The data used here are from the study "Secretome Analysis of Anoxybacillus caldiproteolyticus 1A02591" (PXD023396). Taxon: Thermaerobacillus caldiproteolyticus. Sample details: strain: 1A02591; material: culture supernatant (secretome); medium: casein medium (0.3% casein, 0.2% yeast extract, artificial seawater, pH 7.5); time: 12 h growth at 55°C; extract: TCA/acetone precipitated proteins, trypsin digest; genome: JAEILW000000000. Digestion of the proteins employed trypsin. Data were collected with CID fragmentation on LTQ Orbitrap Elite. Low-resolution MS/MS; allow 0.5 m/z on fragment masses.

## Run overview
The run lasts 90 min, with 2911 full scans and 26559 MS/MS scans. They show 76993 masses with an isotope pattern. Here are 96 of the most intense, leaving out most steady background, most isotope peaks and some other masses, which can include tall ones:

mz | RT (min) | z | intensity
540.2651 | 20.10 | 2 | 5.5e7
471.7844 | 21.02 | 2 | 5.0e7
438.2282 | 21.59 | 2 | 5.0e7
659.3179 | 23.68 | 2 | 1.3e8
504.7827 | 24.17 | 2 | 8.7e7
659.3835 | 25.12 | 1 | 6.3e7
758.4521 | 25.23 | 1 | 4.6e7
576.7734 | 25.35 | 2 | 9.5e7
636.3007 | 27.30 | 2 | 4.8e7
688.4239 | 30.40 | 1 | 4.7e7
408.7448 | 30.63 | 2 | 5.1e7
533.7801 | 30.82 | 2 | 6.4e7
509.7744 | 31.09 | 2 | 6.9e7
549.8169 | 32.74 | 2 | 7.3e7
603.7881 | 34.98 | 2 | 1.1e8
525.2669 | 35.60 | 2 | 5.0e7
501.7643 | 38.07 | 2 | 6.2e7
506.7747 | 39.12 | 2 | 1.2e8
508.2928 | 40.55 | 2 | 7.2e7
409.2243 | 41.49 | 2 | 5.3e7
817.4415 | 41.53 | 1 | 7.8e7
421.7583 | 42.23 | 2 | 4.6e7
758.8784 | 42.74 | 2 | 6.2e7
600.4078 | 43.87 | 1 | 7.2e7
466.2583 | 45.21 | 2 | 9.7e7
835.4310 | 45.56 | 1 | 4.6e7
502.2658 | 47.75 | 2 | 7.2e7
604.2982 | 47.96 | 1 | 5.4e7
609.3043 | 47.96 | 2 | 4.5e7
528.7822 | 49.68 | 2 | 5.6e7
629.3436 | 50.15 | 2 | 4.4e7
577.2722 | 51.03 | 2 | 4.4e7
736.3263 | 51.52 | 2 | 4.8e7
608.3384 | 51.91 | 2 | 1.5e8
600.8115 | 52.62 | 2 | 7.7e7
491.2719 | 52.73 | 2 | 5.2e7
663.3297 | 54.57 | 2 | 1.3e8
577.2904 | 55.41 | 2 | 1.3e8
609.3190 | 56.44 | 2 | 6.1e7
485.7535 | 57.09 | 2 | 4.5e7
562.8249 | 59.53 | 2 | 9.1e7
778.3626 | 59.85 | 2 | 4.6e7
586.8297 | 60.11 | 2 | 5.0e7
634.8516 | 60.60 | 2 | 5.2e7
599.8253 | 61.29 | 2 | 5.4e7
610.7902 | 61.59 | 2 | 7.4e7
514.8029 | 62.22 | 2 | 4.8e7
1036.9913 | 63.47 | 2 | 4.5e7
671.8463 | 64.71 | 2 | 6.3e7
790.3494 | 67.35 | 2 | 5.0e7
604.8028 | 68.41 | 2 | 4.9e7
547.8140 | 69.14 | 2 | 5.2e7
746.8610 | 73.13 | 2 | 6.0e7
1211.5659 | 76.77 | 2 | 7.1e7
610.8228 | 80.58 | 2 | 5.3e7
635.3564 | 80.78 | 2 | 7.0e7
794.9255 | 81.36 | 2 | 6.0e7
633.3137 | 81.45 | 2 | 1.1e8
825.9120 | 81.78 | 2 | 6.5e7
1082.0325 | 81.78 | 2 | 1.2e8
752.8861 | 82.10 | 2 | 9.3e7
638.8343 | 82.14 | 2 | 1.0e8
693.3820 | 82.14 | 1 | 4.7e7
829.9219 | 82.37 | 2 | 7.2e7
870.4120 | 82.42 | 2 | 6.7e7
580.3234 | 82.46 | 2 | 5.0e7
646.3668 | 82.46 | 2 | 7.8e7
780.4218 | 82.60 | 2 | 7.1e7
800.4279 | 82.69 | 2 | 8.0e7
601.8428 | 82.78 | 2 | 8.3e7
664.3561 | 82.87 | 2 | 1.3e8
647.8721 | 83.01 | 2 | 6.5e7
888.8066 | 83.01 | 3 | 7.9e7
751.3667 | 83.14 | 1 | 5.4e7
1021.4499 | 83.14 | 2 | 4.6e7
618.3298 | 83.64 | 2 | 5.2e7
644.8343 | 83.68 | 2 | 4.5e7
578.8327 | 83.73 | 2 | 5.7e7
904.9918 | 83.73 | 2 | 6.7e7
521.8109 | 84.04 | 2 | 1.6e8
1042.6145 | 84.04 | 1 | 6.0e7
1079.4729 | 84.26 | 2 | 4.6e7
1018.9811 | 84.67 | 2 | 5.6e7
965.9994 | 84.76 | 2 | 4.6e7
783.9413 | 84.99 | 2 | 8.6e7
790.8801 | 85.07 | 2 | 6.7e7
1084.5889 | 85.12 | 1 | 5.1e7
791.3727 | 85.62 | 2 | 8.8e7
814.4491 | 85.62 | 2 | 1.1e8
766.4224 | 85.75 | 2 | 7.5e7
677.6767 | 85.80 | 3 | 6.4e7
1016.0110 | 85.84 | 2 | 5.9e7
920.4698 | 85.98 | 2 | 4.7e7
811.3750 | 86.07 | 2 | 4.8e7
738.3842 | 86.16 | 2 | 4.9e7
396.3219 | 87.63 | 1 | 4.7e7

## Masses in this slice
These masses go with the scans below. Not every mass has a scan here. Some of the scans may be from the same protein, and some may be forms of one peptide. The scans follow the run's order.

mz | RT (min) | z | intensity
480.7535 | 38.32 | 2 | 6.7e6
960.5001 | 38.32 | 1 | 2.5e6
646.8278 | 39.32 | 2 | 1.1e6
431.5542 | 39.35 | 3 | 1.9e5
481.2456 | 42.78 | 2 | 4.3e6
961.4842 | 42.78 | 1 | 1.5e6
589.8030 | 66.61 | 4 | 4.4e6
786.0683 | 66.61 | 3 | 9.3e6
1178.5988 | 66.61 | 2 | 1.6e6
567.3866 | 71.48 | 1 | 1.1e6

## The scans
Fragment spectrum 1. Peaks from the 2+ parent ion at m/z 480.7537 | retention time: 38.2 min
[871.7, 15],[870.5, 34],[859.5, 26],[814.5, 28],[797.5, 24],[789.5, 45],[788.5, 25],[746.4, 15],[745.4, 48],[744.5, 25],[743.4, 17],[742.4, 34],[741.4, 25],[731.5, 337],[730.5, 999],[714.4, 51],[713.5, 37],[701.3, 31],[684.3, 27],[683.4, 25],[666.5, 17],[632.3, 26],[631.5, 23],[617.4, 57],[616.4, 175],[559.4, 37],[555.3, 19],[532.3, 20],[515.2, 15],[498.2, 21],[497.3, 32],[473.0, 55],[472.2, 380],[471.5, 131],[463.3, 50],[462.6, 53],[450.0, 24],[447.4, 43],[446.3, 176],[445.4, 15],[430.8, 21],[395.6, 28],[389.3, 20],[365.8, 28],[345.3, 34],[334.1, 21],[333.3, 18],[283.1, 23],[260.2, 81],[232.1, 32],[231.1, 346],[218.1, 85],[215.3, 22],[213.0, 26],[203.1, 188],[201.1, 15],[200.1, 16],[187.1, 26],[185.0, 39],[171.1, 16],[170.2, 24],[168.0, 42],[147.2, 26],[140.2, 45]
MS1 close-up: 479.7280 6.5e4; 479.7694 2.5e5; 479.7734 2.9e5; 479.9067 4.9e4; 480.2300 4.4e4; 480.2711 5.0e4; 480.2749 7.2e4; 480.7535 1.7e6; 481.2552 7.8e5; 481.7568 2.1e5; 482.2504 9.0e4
Fragment assignments: {"147.2": "y1+", "260.2": "y2+", "389.3": "y3+", "446.3": "y4+", "559.4": "y5+", "616.4": "y6+", "730.5": "y7+", "859.5": "y8+", "231.1": "b2+", "345.3": "b3+", "701.3": "b7+", "814.5": "b8+", "713.5": "y7-NH3+", "213.0": "b2-H2O+", "497.3": "b5-H2O+", "555.3": "b6-NH3+", "683.4": "b7-H2O+", "684.3": "b7-NH3+", "797.5": "b8-NH3+", "203.1": "a2+", "472.2": "p-H2O++", "447.4": "y4+ iso1", "617.4": "y6+ iso1", "731.5": "y7+ iso1"}
Proposed peptides:
1. TENGLGEIK	almost certain

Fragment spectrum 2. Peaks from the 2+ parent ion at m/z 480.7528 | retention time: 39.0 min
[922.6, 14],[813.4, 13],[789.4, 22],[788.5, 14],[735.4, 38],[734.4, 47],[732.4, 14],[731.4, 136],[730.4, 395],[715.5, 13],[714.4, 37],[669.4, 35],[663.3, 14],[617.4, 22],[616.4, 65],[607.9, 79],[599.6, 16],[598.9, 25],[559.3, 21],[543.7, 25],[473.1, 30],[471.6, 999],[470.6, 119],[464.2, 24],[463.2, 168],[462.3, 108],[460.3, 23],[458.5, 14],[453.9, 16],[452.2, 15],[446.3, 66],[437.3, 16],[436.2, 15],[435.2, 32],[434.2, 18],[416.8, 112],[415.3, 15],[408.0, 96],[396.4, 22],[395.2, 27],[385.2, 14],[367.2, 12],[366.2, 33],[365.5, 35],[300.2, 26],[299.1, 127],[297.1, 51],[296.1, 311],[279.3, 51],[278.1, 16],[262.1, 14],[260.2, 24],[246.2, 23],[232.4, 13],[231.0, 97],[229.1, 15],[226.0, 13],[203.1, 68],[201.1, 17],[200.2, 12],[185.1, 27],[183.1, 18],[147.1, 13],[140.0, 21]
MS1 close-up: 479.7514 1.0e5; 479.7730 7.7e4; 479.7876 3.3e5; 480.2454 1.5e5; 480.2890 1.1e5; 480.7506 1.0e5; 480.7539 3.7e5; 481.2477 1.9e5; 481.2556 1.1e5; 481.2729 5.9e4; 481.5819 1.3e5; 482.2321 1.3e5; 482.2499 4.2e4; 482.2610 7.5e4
Same precursor as scan 1. The peaks in common include that scan's b2+, y2+, y4+, y5+, y6+ and y7+.
Fragment assignments: {"260.2": "y2+", "446.3": "y4+", "559.3": "y5+", "616.4": "y6+", "730.4": "y7+", "231.0": "b2+", "203.1": "a2+", "471.6": "p-H2O++", "617.4": "y6+ iso1", "731.4": "y7+ iso1"}
Proposed peptides:
1. TENGLGEIK	almost certain

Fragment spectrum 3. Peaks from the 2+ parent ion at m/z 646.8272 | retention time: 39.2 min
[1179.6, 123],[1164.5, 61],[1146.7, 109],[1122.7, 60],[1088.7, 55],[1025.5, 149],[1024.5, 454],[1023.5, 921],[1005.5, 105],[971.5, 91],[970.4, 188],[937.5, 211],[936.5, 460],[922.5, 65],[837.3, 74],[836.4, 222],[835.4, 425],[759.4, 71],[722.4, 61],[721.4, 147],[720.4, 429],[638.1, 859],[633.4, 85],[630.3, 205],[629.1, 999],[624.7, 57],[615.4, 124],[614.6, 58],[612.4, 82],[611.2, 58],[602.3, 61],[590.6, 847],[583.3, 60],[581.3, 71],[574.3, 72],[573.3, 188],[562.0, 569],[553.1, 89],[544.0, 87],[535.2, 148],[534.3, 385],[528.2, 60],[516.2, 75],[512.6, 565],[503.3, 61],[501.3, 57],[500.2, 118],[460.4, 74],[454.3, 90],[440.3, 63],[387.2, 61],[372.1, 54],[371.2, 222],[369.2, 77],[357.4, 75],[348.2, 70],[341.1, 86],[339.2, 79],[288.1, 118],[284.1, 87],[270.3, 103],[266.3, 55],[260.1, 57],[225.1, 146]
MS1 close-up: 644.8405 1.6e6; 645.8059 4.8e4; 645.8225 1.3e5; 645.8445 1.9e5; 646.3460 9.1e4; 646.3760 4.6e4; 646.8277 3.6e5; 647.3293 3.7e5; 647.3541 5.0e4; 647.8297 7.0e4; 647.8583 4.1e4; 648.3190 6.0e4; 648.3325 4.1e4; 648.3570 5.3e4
Fragment assignments: {"284.1": "y2+", "371.2": "y3+", "534.3": "y4+", "633.4": "y5+", "720.4": "y6+", "835.4": "y7+", "936.5": "y8+", "1023.5": "y9+", "512.6": "y9++", "1122.7": "y10+", "562.0": "y10++", "1179.6": "y11+", "590.6": "y11++", "270.3": "b3+", "357.4": "b4+", "573.3": "b6+", "759.4": "b8+", "922.5": "b9+", "1146.7": "b11+", "516.2": "y4-H2O+", "615.4": "y5-H2O+", "1005.5": "y9-H2O+", "581.3": "y11-H2O++", "339.2": "b4-H2O+", "440.3": "b5-H2O+", "638.1": "p-H2O++", "372.1": "y3+ iso1", "535.2": "y4+ iso1", "574.3": "b6+ iso1", "721.4": "y6+ iso1", "836.4": "y7+ iso1", "937.5": "y8+ iso1", "1024.5": "y9+ iso1"}
Proposed peptides:
1. IGVSTDSVYSHK	almost certain

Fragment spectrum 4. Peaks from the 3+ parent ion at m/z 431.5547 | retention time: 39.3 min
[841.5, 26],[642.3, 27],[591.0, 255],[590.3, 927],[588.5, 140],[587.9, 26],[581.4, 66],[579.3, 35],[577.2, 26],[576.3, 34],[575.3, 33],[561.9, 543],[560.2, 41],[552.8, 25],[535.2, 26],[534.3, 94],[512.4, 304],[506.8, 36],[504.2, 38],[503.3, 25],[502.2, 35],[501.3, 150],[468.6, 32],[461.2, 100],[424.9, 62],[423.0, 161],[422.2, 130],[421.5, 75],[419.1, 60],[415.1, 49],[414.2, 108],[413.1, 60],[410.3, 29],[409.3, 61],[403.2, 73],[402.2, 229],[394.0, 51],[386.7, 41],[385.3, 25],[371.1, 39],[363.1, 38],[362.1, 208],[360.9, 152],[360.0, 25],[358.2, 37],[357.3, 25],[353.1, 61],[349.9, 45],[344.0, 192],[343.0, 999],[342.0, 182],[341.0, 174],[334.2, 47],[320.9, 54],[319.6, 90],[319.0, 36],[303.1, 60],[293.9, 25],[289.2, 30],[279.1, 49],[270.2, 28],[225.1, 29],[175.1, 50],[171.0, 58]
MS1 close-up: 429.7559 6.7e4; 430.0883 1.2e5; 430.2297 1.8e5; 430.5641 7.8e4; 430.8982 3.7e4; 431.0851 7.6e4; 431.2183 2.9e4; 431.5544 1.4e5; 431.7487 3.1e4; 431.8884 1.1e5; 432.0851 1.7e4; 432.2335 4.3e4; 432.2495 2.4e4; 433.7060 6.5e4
Same neutral mass as scan 3, at another charge and at about the same time. Shared peaks include scan 3's b3+, b4+, y4+, y9++, y10++ and y11++.
Fragment assignments: {"534.3": "y4+", "360.9": "y6++", "512.4": "y9++", "342.0": "y9+++", "561.9": "y10++", "590.3": "y11++", "171.0": "b2+", "270.2": "b3+", "357.3": "b4+", "535.2": "y4+ iso1"}
Proposed peptides:
1. IGVSTDSVYSHK	almost certain

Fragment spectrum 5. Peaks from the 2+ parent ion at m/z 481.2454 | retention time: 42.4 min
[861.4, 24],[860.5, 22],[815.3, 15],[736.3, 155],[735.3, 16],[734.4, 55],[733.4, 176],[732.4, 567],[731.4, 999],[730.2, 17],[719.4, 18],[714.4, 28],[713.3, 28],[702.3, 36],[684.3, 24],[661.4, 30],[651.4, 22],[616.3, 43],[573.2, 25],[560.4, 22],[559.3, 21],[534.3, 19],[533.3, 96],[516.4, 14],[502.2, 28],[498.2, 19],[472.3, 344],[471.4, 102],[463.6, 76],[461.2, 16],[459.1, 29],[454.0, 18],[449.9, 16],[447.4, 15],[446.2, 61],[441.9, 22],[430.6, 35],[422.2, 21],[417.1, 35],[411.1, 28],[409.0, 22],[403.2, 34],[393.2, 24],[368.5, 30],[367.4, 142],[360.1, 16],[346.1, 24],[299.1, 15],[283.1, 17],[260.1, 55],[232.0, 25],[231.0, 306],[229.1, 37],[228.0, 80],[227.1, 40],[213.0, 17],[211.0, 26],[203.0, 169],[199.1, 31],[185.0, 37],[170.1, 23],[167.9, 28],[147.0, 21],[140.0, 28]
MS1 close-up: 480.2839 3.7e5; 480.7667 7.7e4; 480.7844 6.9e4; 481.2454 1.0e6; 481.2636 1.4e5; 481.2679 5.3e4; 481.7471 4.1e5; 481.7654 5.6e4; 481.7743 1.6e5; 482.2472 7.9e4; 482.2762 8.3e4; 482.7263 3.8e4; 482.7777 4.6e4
Against scan 1, the neutral mass is about 0.98 Da heavier. Shared peaks include scan 1's b2+, y1+, y2+, y4+, y5+ and y6+.
Fragment assignments: {"147.0": "y1+", "260.1": "y2+", "446.2": "y4+", "559.3": "y5+", "616.3": "y6+", "731.4": "y7+", "860.5": "y8+", "231.0": "b2+", "346.1": "b3+", "403.2": "b4+", "573.2": "b6+", "702.3": "b7+", "815.3": "b8+", "713.3": "y7-H2O+", "498.2": "b5-H2O+", "684.3": "b7-H2O+", "203.0": "a2+", "472.3": "p-H2O++", "447.4": "y4+ iso1", "732.4": "y7+ iso1"}
Proposed peptides:
1. TEN[Deamidated]GLGEIK	almost certain

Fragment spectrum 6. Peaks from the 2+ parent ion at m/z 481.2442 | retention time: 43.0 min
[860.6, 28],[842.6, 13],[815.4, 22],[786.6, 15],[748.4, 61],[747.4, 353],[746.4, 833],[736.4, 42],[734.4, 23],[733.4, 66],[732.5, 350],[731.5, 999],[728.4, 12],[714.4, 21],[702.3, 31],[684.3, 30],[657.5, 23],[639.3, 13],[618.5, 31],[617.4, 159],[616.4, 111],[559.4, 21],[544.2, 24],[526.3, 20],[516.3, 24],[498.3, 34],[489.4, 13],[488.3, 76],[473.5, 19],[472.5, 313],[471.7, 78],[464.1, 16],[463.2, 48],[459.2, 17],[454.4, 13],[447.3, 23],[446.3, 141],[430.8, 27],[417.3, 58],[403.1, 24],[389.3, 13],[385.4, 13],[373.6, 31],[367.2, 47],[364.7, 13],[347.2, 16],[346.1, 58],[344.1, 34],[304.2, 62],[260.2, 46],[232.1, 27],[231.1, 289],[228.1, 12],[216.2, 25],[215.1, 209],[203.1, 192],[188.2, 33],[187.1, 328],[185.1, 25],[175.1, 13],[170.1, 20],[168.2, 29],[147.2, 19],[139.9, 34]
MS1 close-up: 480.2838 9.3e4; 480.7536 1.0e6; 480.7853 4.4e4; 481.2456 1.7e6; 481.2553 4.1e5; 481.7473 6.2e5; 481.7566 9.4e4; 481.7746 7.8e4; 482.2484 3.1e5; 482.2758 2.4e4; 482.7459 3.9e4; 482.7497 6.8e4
The same precursor as scan 5. The peaks in common include scan 5's b7+, b8+, y1+, y2+, y4+, y5+, y6+ and y7+.
Fragment assignments: {"147.2": "y1+", "260.2": "y2+", "389.3": "y3+", "446.3": "y4+", "559.4": "y5+", "616.4": "y6+", "731.5": "y7+", "430.8": "y8++", "231.1": "b2+", "346.1": "b3+", "403.1": "b4+", "516.3": "b5+", "702.3": "b7+", "815.4": "b8+", "714.4": "y7-NH3+", "498.3": "b5-H2O+", "684.3": "b7-H2O+", "203.1": "a2+", "488.3": "a5+", "215.1": "y4-H2O++ or y4-NH3++", "472.5": "p-H2O++", "447.3": "y4+ iso1", "732.5": "y7+ iso1"}
Proposed peptides:
1. TEN[Deamidated]GLGEIK	almost certain

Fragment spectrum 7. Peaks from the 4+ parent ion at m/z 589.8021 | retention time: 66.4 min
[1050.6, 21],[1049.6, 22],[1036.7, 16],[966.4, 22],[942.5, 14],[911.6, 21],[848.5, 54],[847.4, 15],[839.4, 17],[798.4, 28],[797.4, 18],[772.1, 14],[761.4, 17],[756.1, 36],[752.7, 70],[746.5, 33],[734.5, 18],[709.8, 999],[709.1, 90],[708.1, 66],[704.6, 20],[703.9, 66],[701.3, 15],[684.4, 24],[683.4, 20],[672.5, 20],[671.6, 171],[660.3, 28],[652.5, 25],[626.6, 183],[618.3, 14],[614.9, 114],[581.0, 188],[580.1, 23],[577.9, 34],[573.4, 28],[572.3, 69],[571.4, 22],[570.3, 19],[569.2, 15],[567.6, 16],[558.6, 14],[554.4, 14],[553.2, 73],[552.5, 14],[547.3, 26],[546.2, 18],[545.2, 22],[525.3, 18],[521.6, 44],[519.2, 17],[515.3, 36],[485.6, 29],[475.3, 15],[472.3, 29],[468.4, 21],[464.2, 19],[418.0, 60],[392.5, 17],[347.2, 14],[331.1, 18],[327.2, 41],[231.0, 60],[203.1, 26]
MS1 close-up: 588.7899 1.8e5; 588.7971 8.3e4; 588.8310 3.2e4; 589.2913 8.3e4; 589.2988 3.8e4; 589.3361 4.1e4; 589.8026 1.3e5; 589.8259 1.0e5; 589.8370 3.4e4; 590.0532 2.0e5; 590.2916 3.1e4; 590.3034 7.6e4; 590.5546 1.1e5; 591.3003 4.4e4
Fragment assignments: {"683.4": "y6+", "577.9": "y11++", "626.6": "y12++", "708.1": "y13++", "614.9": "y17+++", "671.6": "y19+++", "709.8": "y20+++", "231.0": "b2+", "515.3": "b5+", "572.3": "b6+", "327.2": "b3-H2O+", "684.4": "b7-NH3+", "203.1": "a2+", "573.4": "b6+ iso1"}
Proposed peptides:
1. TENGLGEIKYPLAADTNHAVSR	almost certain

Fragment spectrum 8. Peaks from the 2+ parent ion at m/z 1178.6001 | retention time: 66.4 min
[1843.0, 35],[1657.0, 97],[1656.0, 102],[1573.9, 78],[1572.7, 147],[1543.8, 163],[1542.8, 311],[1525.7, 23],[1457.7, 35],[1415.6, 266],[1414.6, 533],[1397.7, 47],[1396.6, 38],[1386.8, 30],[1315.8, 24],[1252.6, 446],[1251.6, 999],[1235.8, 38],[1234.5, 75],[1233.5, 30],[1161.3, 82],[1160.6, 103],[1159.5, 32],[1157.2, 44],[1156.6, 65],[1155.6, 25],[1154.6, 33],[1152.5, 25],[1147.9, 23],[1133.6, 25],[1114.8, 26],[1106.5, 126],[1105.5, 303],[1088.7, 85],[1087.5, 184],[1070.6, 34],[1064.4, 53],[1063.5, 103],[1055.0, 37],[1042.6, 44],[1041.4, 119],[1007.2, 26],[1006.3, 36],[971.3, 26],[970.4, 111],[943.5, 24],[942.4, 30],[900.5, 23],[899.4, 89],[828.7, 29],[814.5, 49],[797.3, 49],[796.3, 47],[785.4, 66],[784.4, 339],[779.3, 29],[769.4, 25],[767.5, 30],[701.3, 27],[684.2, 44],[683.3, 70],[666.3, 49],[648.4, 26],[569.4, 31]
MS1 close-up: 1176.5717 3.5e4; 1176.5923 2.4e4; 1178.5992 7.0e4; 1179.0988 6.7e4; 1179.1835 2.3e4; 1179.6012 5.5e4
Against scan 1, this peptide measures about 1395.69 Da heavier. The peaks in common include that scan's b7+ and b8+. Shifted by that mass: that scan's y1+ to 1542.8 (y14+ here), y2+ to 1656.0 (y15+ here).
Fragment assignments: {"784.4": "y7+", "899.4": "y8+", "970.4": "y9+", "1041.4": "y10+", "1154.6": "y11+", "1251.6": "y12+", "1414.6": "y13+", "1542.8": "y14+", "1656.0": "y15+", "1063.5": "y20++", "701.3": "b7+", "814.5": "b8+", "942.4": "b9+", "1105.5": "b10+", "1386.8": "b13+", "1457.7": "b14+", "1572.7": "b15+", "666.3": "y6-NH3+", "1233.5": "y12-H2O+", "1234.5": "y12-NH3+", "1396.6": "y13-H2O+", "1397.7": "y13-NH3+", "1525.7": "y14-NH3+", "796.3": "b8-H2O+", "797.3": "b8-NH3+", "1087.5": "b10-H2O+", "785.4": "y7+ iso1", "900.5": "y8+ iso1", "971.3": "y9+ iso1", "1042.6": "y10+ iso1", "1088.7": "b10-H2O+ iso1", "1106.5": "b10+ iso1", "1155.6": "y11+ iso1", "1252.6": "y12+ iso1", "1415.6": "y13+ iso1", "1543.8": "y14+ iso1", "1573.9": "b15+ iso1", "1657.0": "y15+ iso1"}
Proposed peptides:
1. TENGLGEIKYPLAADTNHAVSR	almost certain

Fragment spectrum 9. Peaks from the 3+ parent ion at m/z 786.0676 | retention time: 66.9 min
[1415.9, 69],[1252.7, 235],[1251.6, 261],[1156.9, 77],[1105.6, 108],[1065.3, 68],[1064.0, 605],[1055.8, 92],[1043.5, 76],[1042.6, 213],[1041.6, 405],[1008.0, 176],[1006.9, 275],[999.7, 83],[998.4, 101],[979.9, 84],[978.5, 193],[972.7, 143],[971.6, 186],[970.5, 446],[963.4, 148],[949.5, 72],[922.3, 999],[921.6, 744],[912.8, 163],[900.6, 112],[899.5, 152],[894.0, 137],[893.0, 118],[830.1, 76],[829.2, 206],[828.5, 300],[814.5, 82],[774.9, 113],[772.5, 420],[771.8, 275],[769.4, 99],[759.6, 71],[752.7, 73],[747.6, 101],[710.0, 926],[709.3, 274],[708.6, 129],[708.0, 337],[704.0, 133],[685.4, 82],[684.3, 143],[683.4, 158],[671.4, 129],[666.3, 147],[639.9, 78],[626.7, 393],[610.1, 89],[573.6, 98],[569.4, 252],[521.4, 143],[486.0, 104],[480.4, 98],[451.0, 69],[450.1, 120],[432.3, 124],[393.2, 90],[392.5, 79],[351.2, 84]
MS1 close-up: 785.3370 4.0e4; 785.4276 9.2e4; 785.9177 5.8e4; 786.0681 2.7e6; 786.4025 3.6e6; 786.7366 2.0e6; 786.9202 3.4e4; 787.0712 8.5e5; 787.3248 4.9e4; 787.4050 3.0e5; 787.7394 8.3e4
Same neutral mass as scan 7, in a different charge state. Recurring here: that scan's y6+, y12++, y13++ and y19+++.
Fragment assignments: {"432.3": "y4+", "569.4": "y5+", "683.4": "y6+", "899.5": "y8+", "970.5": "y9+", "486.0": "y9++", "1041.6": "y10+", "521.4": "y10++", "1251.6": "y12+", "626.7": "y12++", "708.0": "y13++", "828.5": "y15++", "893.0": "y16++", "921.6": "y17++", "1006.9": "y19++", "671.4": "y19+++", "1064.0": "y20++", "752.7": "y21+++", "814.5": "b8+", "1105.6": "b10+", "963.4": "b18++", "998.4": "b19++", "666.3": "b19+++ or y6-NH3+", "900.6": "y8+ iso1", "971.6": "y9+ iso1", "1042.6": "y10+ iso1", "1252.7": "y12+ iso1"}
Proposed peptides:
1. TENGLGEIKYPLAADTNHAVSR	almost certain

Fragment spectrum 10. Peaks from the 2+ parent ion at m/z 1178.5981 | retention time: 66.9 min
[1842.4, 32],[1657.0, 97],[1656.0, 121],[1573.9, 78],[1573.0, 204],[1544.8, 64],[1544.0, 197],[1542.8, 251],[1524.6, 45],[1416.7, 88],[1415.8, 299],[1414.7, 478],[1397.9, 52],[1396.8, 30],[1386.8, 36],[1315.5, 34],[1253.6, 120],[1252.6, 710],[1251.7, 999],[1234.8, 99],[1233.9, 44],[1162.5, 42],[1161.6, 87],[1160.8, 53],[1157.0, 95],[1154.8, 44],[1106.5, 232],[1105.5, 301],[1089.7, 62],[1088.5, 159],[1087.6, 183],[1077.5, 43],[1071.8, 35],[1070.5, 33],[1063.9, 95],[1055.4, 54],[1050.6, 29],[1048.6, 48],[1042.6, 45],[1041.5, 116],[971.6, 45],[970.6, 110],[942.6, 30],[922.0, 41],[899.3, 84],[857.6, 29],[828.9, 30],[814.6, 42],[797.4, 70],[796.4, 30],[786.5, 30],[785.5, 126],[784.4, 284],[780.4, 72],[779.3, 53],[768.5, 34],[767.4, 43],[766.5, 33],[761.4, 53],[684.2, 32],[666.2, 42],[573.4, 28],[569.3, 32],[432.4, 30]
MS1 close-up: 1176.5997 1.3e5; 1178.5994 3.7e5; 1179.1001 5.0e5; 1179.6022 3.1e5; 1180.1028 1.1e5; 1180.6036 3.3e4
The same neutral mass as scan 9, at another charge and at about the same time. The peaks in common include that scan's b10+, y4+, y5+, y8+, y9+, y10+, y12+ and y20++.
Fragment assignments: {"432.4": "y4+", "569.3": "y5+", "784.4": "y7+", "899.3": "y8+", "970.6": "y9+", "1041.5": "y10+", "1251.7": "y12+", "1414.7": "y13+", "1542.8": "y14+", "1656.0": "y15+", "1063.9": "y20++", "942.6": "b9+", "1105.5": "b10+", "1315.5": "b12+", "1386.8": "b13+", "1573.0": "b15+", "766.5": "y7-H2O+", "767.4": "y7-NH3+", "684.2": "b7-NH3+", "796.4": "b8-H2O+", "797.4": "b8-NH3+", "1087.6": "b10-H2O+", "1077.5": "a10+", "785.5": "y7+ iso1", "971.6": "y9+ iso1", "1042.6": "y10+ iso1", "1106.5": "b10+ iso1", "1252.6": "y12+ iso1", "1415.8": "y13+ iso1", "1544.0": "y14+ iso1", "1573.9": "b15+ iso1", "1657.0": "y15+ iso1"}
Proposed peptides:
1. TENGLGEIKYPLAADTNHAVSR	almost certain

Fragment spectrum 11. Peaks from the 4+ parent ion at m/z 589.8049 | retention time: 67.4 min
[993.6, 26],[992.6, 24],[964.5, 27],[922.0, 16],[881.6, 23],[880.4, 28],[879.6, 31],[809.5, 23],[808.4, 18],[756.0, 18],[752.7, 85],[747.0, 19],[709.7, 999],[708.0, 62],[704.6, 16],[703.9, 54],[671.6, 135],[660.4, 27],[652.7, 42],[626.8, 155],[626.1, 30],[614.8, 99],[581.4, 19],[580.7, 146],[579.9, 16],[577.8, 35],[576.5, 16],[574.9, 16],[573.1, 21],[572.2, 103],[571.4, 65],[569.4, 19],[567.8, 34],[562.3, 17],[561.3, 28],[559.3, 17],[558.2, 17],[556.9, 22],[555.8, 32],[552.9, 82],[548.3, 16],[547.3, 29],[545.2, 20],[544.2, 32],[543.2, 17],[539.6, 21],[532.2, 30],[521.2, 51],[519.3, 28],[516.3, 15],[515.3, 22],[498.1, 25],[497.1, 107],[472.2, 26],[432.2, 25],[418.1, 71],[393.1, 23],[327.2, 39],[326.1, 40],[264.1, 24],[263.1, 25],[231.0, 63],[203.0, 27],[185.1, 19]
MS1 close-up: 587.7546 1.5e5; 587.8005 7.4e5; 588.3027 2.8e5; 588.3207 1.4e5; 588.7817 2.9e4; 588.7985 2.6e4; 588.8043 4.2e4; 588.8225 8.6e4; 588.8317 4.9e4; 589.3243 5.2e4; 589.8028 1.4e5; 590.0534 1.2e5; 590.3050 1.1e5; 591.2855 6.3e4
The same neutral mass as scan 9, at another charge. Shared peaks include that scan's y4+, y12++, y13++, y19+++ and y21+++.
Fragment assignments: {"432.2": "y4+", "577.8": "y11++", "626.8": "y12++", "708.0": "y13++", "552.9": "y15+++", "614.8": "y17+++", "671.6": "y19+++", "709.7": "y20+++", "752.7": "y21+++", "231.0": "b2+", "515.3": "b5+", "572.2": "b6+", "497.1": "b5-H2O+", "203.0": "a2+", "573.1": "b6+ iso1"}
Proposed peptides:
1. TENGLGEIKYPLAADTNHAVSR	almost certain

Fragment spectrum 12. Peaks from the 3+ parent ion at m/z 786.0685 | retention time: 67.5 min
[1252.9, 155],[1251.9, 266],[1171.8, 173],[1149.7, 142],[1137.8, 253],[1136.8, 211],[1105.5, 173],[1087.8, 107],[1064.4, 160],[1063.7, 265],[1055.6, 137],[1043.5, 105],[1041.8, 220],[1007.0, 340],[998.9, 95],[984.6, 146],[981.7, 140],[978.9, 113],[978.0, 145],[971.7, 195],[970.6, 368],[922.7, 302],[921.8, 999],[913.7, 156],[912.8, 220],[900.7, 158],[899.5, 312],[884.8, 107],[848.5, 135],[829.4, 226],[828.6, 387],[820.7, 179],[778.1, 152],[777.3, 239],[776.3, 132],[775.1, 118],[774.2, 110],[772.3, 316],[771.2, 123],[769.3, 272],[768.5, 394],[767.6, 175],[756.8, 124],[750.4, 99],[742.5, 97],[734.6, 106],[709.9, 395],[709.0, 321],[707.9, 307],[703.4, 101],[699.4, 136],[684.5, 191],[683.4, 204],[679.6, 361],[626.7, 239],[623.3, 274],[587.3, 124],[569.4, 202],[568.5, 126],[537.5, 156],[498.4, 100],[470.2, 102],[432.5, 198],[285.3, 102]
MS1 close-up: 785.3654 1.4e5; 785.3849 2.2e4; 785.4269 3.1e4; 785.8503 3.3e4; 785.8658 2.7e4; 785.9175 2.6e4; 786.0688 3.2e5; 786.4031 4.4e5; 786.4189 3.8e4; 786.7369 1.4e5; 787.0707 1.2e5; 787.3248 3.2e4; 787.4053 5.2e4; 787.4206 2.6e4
Same neutral mass as scan 8, in a different charge state. Recurring here: scan 8's b10+, y8+, y9+, y10+, y12+ and y20++.
Fragment assignments: {"432.5": "y4+", "569.4": "y5+", "285.3": "y5++", "683.4": "y6+", "899.5": "y8+", "970.6": "y9+", "1041.8": "y10+", "1251.9": "y12+", "626.7": "y12++", "707.9": "y13++", "772.3": "y14++", "828.6": "y15++", "921.8": "y17++", "978.0": "y18++", "1007.0": "y19++", "1063.7": "y20++", "709.9": "y20+++", "1105.5": "b10+", "998.9": "b19++", "767.6": "y7-NH3+", "900.7": "y8+ iso1", "971.7": "y9+ iso1", "1252.9": "y12+ iso1"}
Proposed peptides:
1. TENGLGEIKYPLAADTNHAVSR	almost certain

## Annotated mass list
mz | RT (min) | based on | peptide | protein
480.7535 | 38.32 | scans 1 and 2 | TENGLGEIK | Alkyl hydroperoxide reductase subunit AhpC (A0A7W0BX40)
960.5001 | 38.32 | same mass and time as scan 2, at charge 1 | TENGLGEIK | Alkyl hydroperoxide reductase subunit AhpC (A0A7W0BX40)
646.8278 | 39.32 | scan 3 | IGVSTDSVYSHK | Alkyl hydroperoxide reductase subunit AhpC (A0A7W0BX40)
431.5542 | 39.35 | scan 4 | IGVSTDSVYSHK | Alkyl hydroperoxide reductase subunit AhpC (A0A7W0BX40)
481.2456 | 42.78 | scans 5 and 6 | TEN[Deamidated]GLGEIK | Alkyl hydroperoxide reductase subunit AhpC (A0A7W0BX40)
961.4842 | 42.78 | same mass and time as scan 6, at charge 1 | TEN[Deamidated]GLGEIK | Alkyl hydroperoxide reductase subunit AhpC (A0A7W0BX40)
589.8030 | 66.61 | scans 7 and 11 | TENGLGEIKYPLAADTNHAVSR | Alkyl hydroperoxide reductase subunit AhpC (A0A7W0BX40)
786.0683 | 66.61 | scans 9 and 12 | TENGLGEIKYPLAADTNHAVSR | Alkyl hydroperoxide reductase subunit AhpC (A0A7W0BX40)
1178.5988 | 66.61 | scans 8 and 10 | TENGLGEIKYPLAADTNHAVSR | Alkyl hydroperoxide reductase subunit AhpC (A0A7W0BX40)
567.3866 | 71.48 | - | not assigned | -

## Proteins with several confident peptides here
- Scans 1, 2, 3, 4, 5, 6, 7, 8, 9, 10, 11 and 12: 3 peptides of Alkyl hydroperoxide reductase subunit AhpC (HNR31_000931, A0A7W0BX40, Thermaerobacillus caldiproteolyticus). These scans cover residues 74-85 and 93-114 of its 182 residues.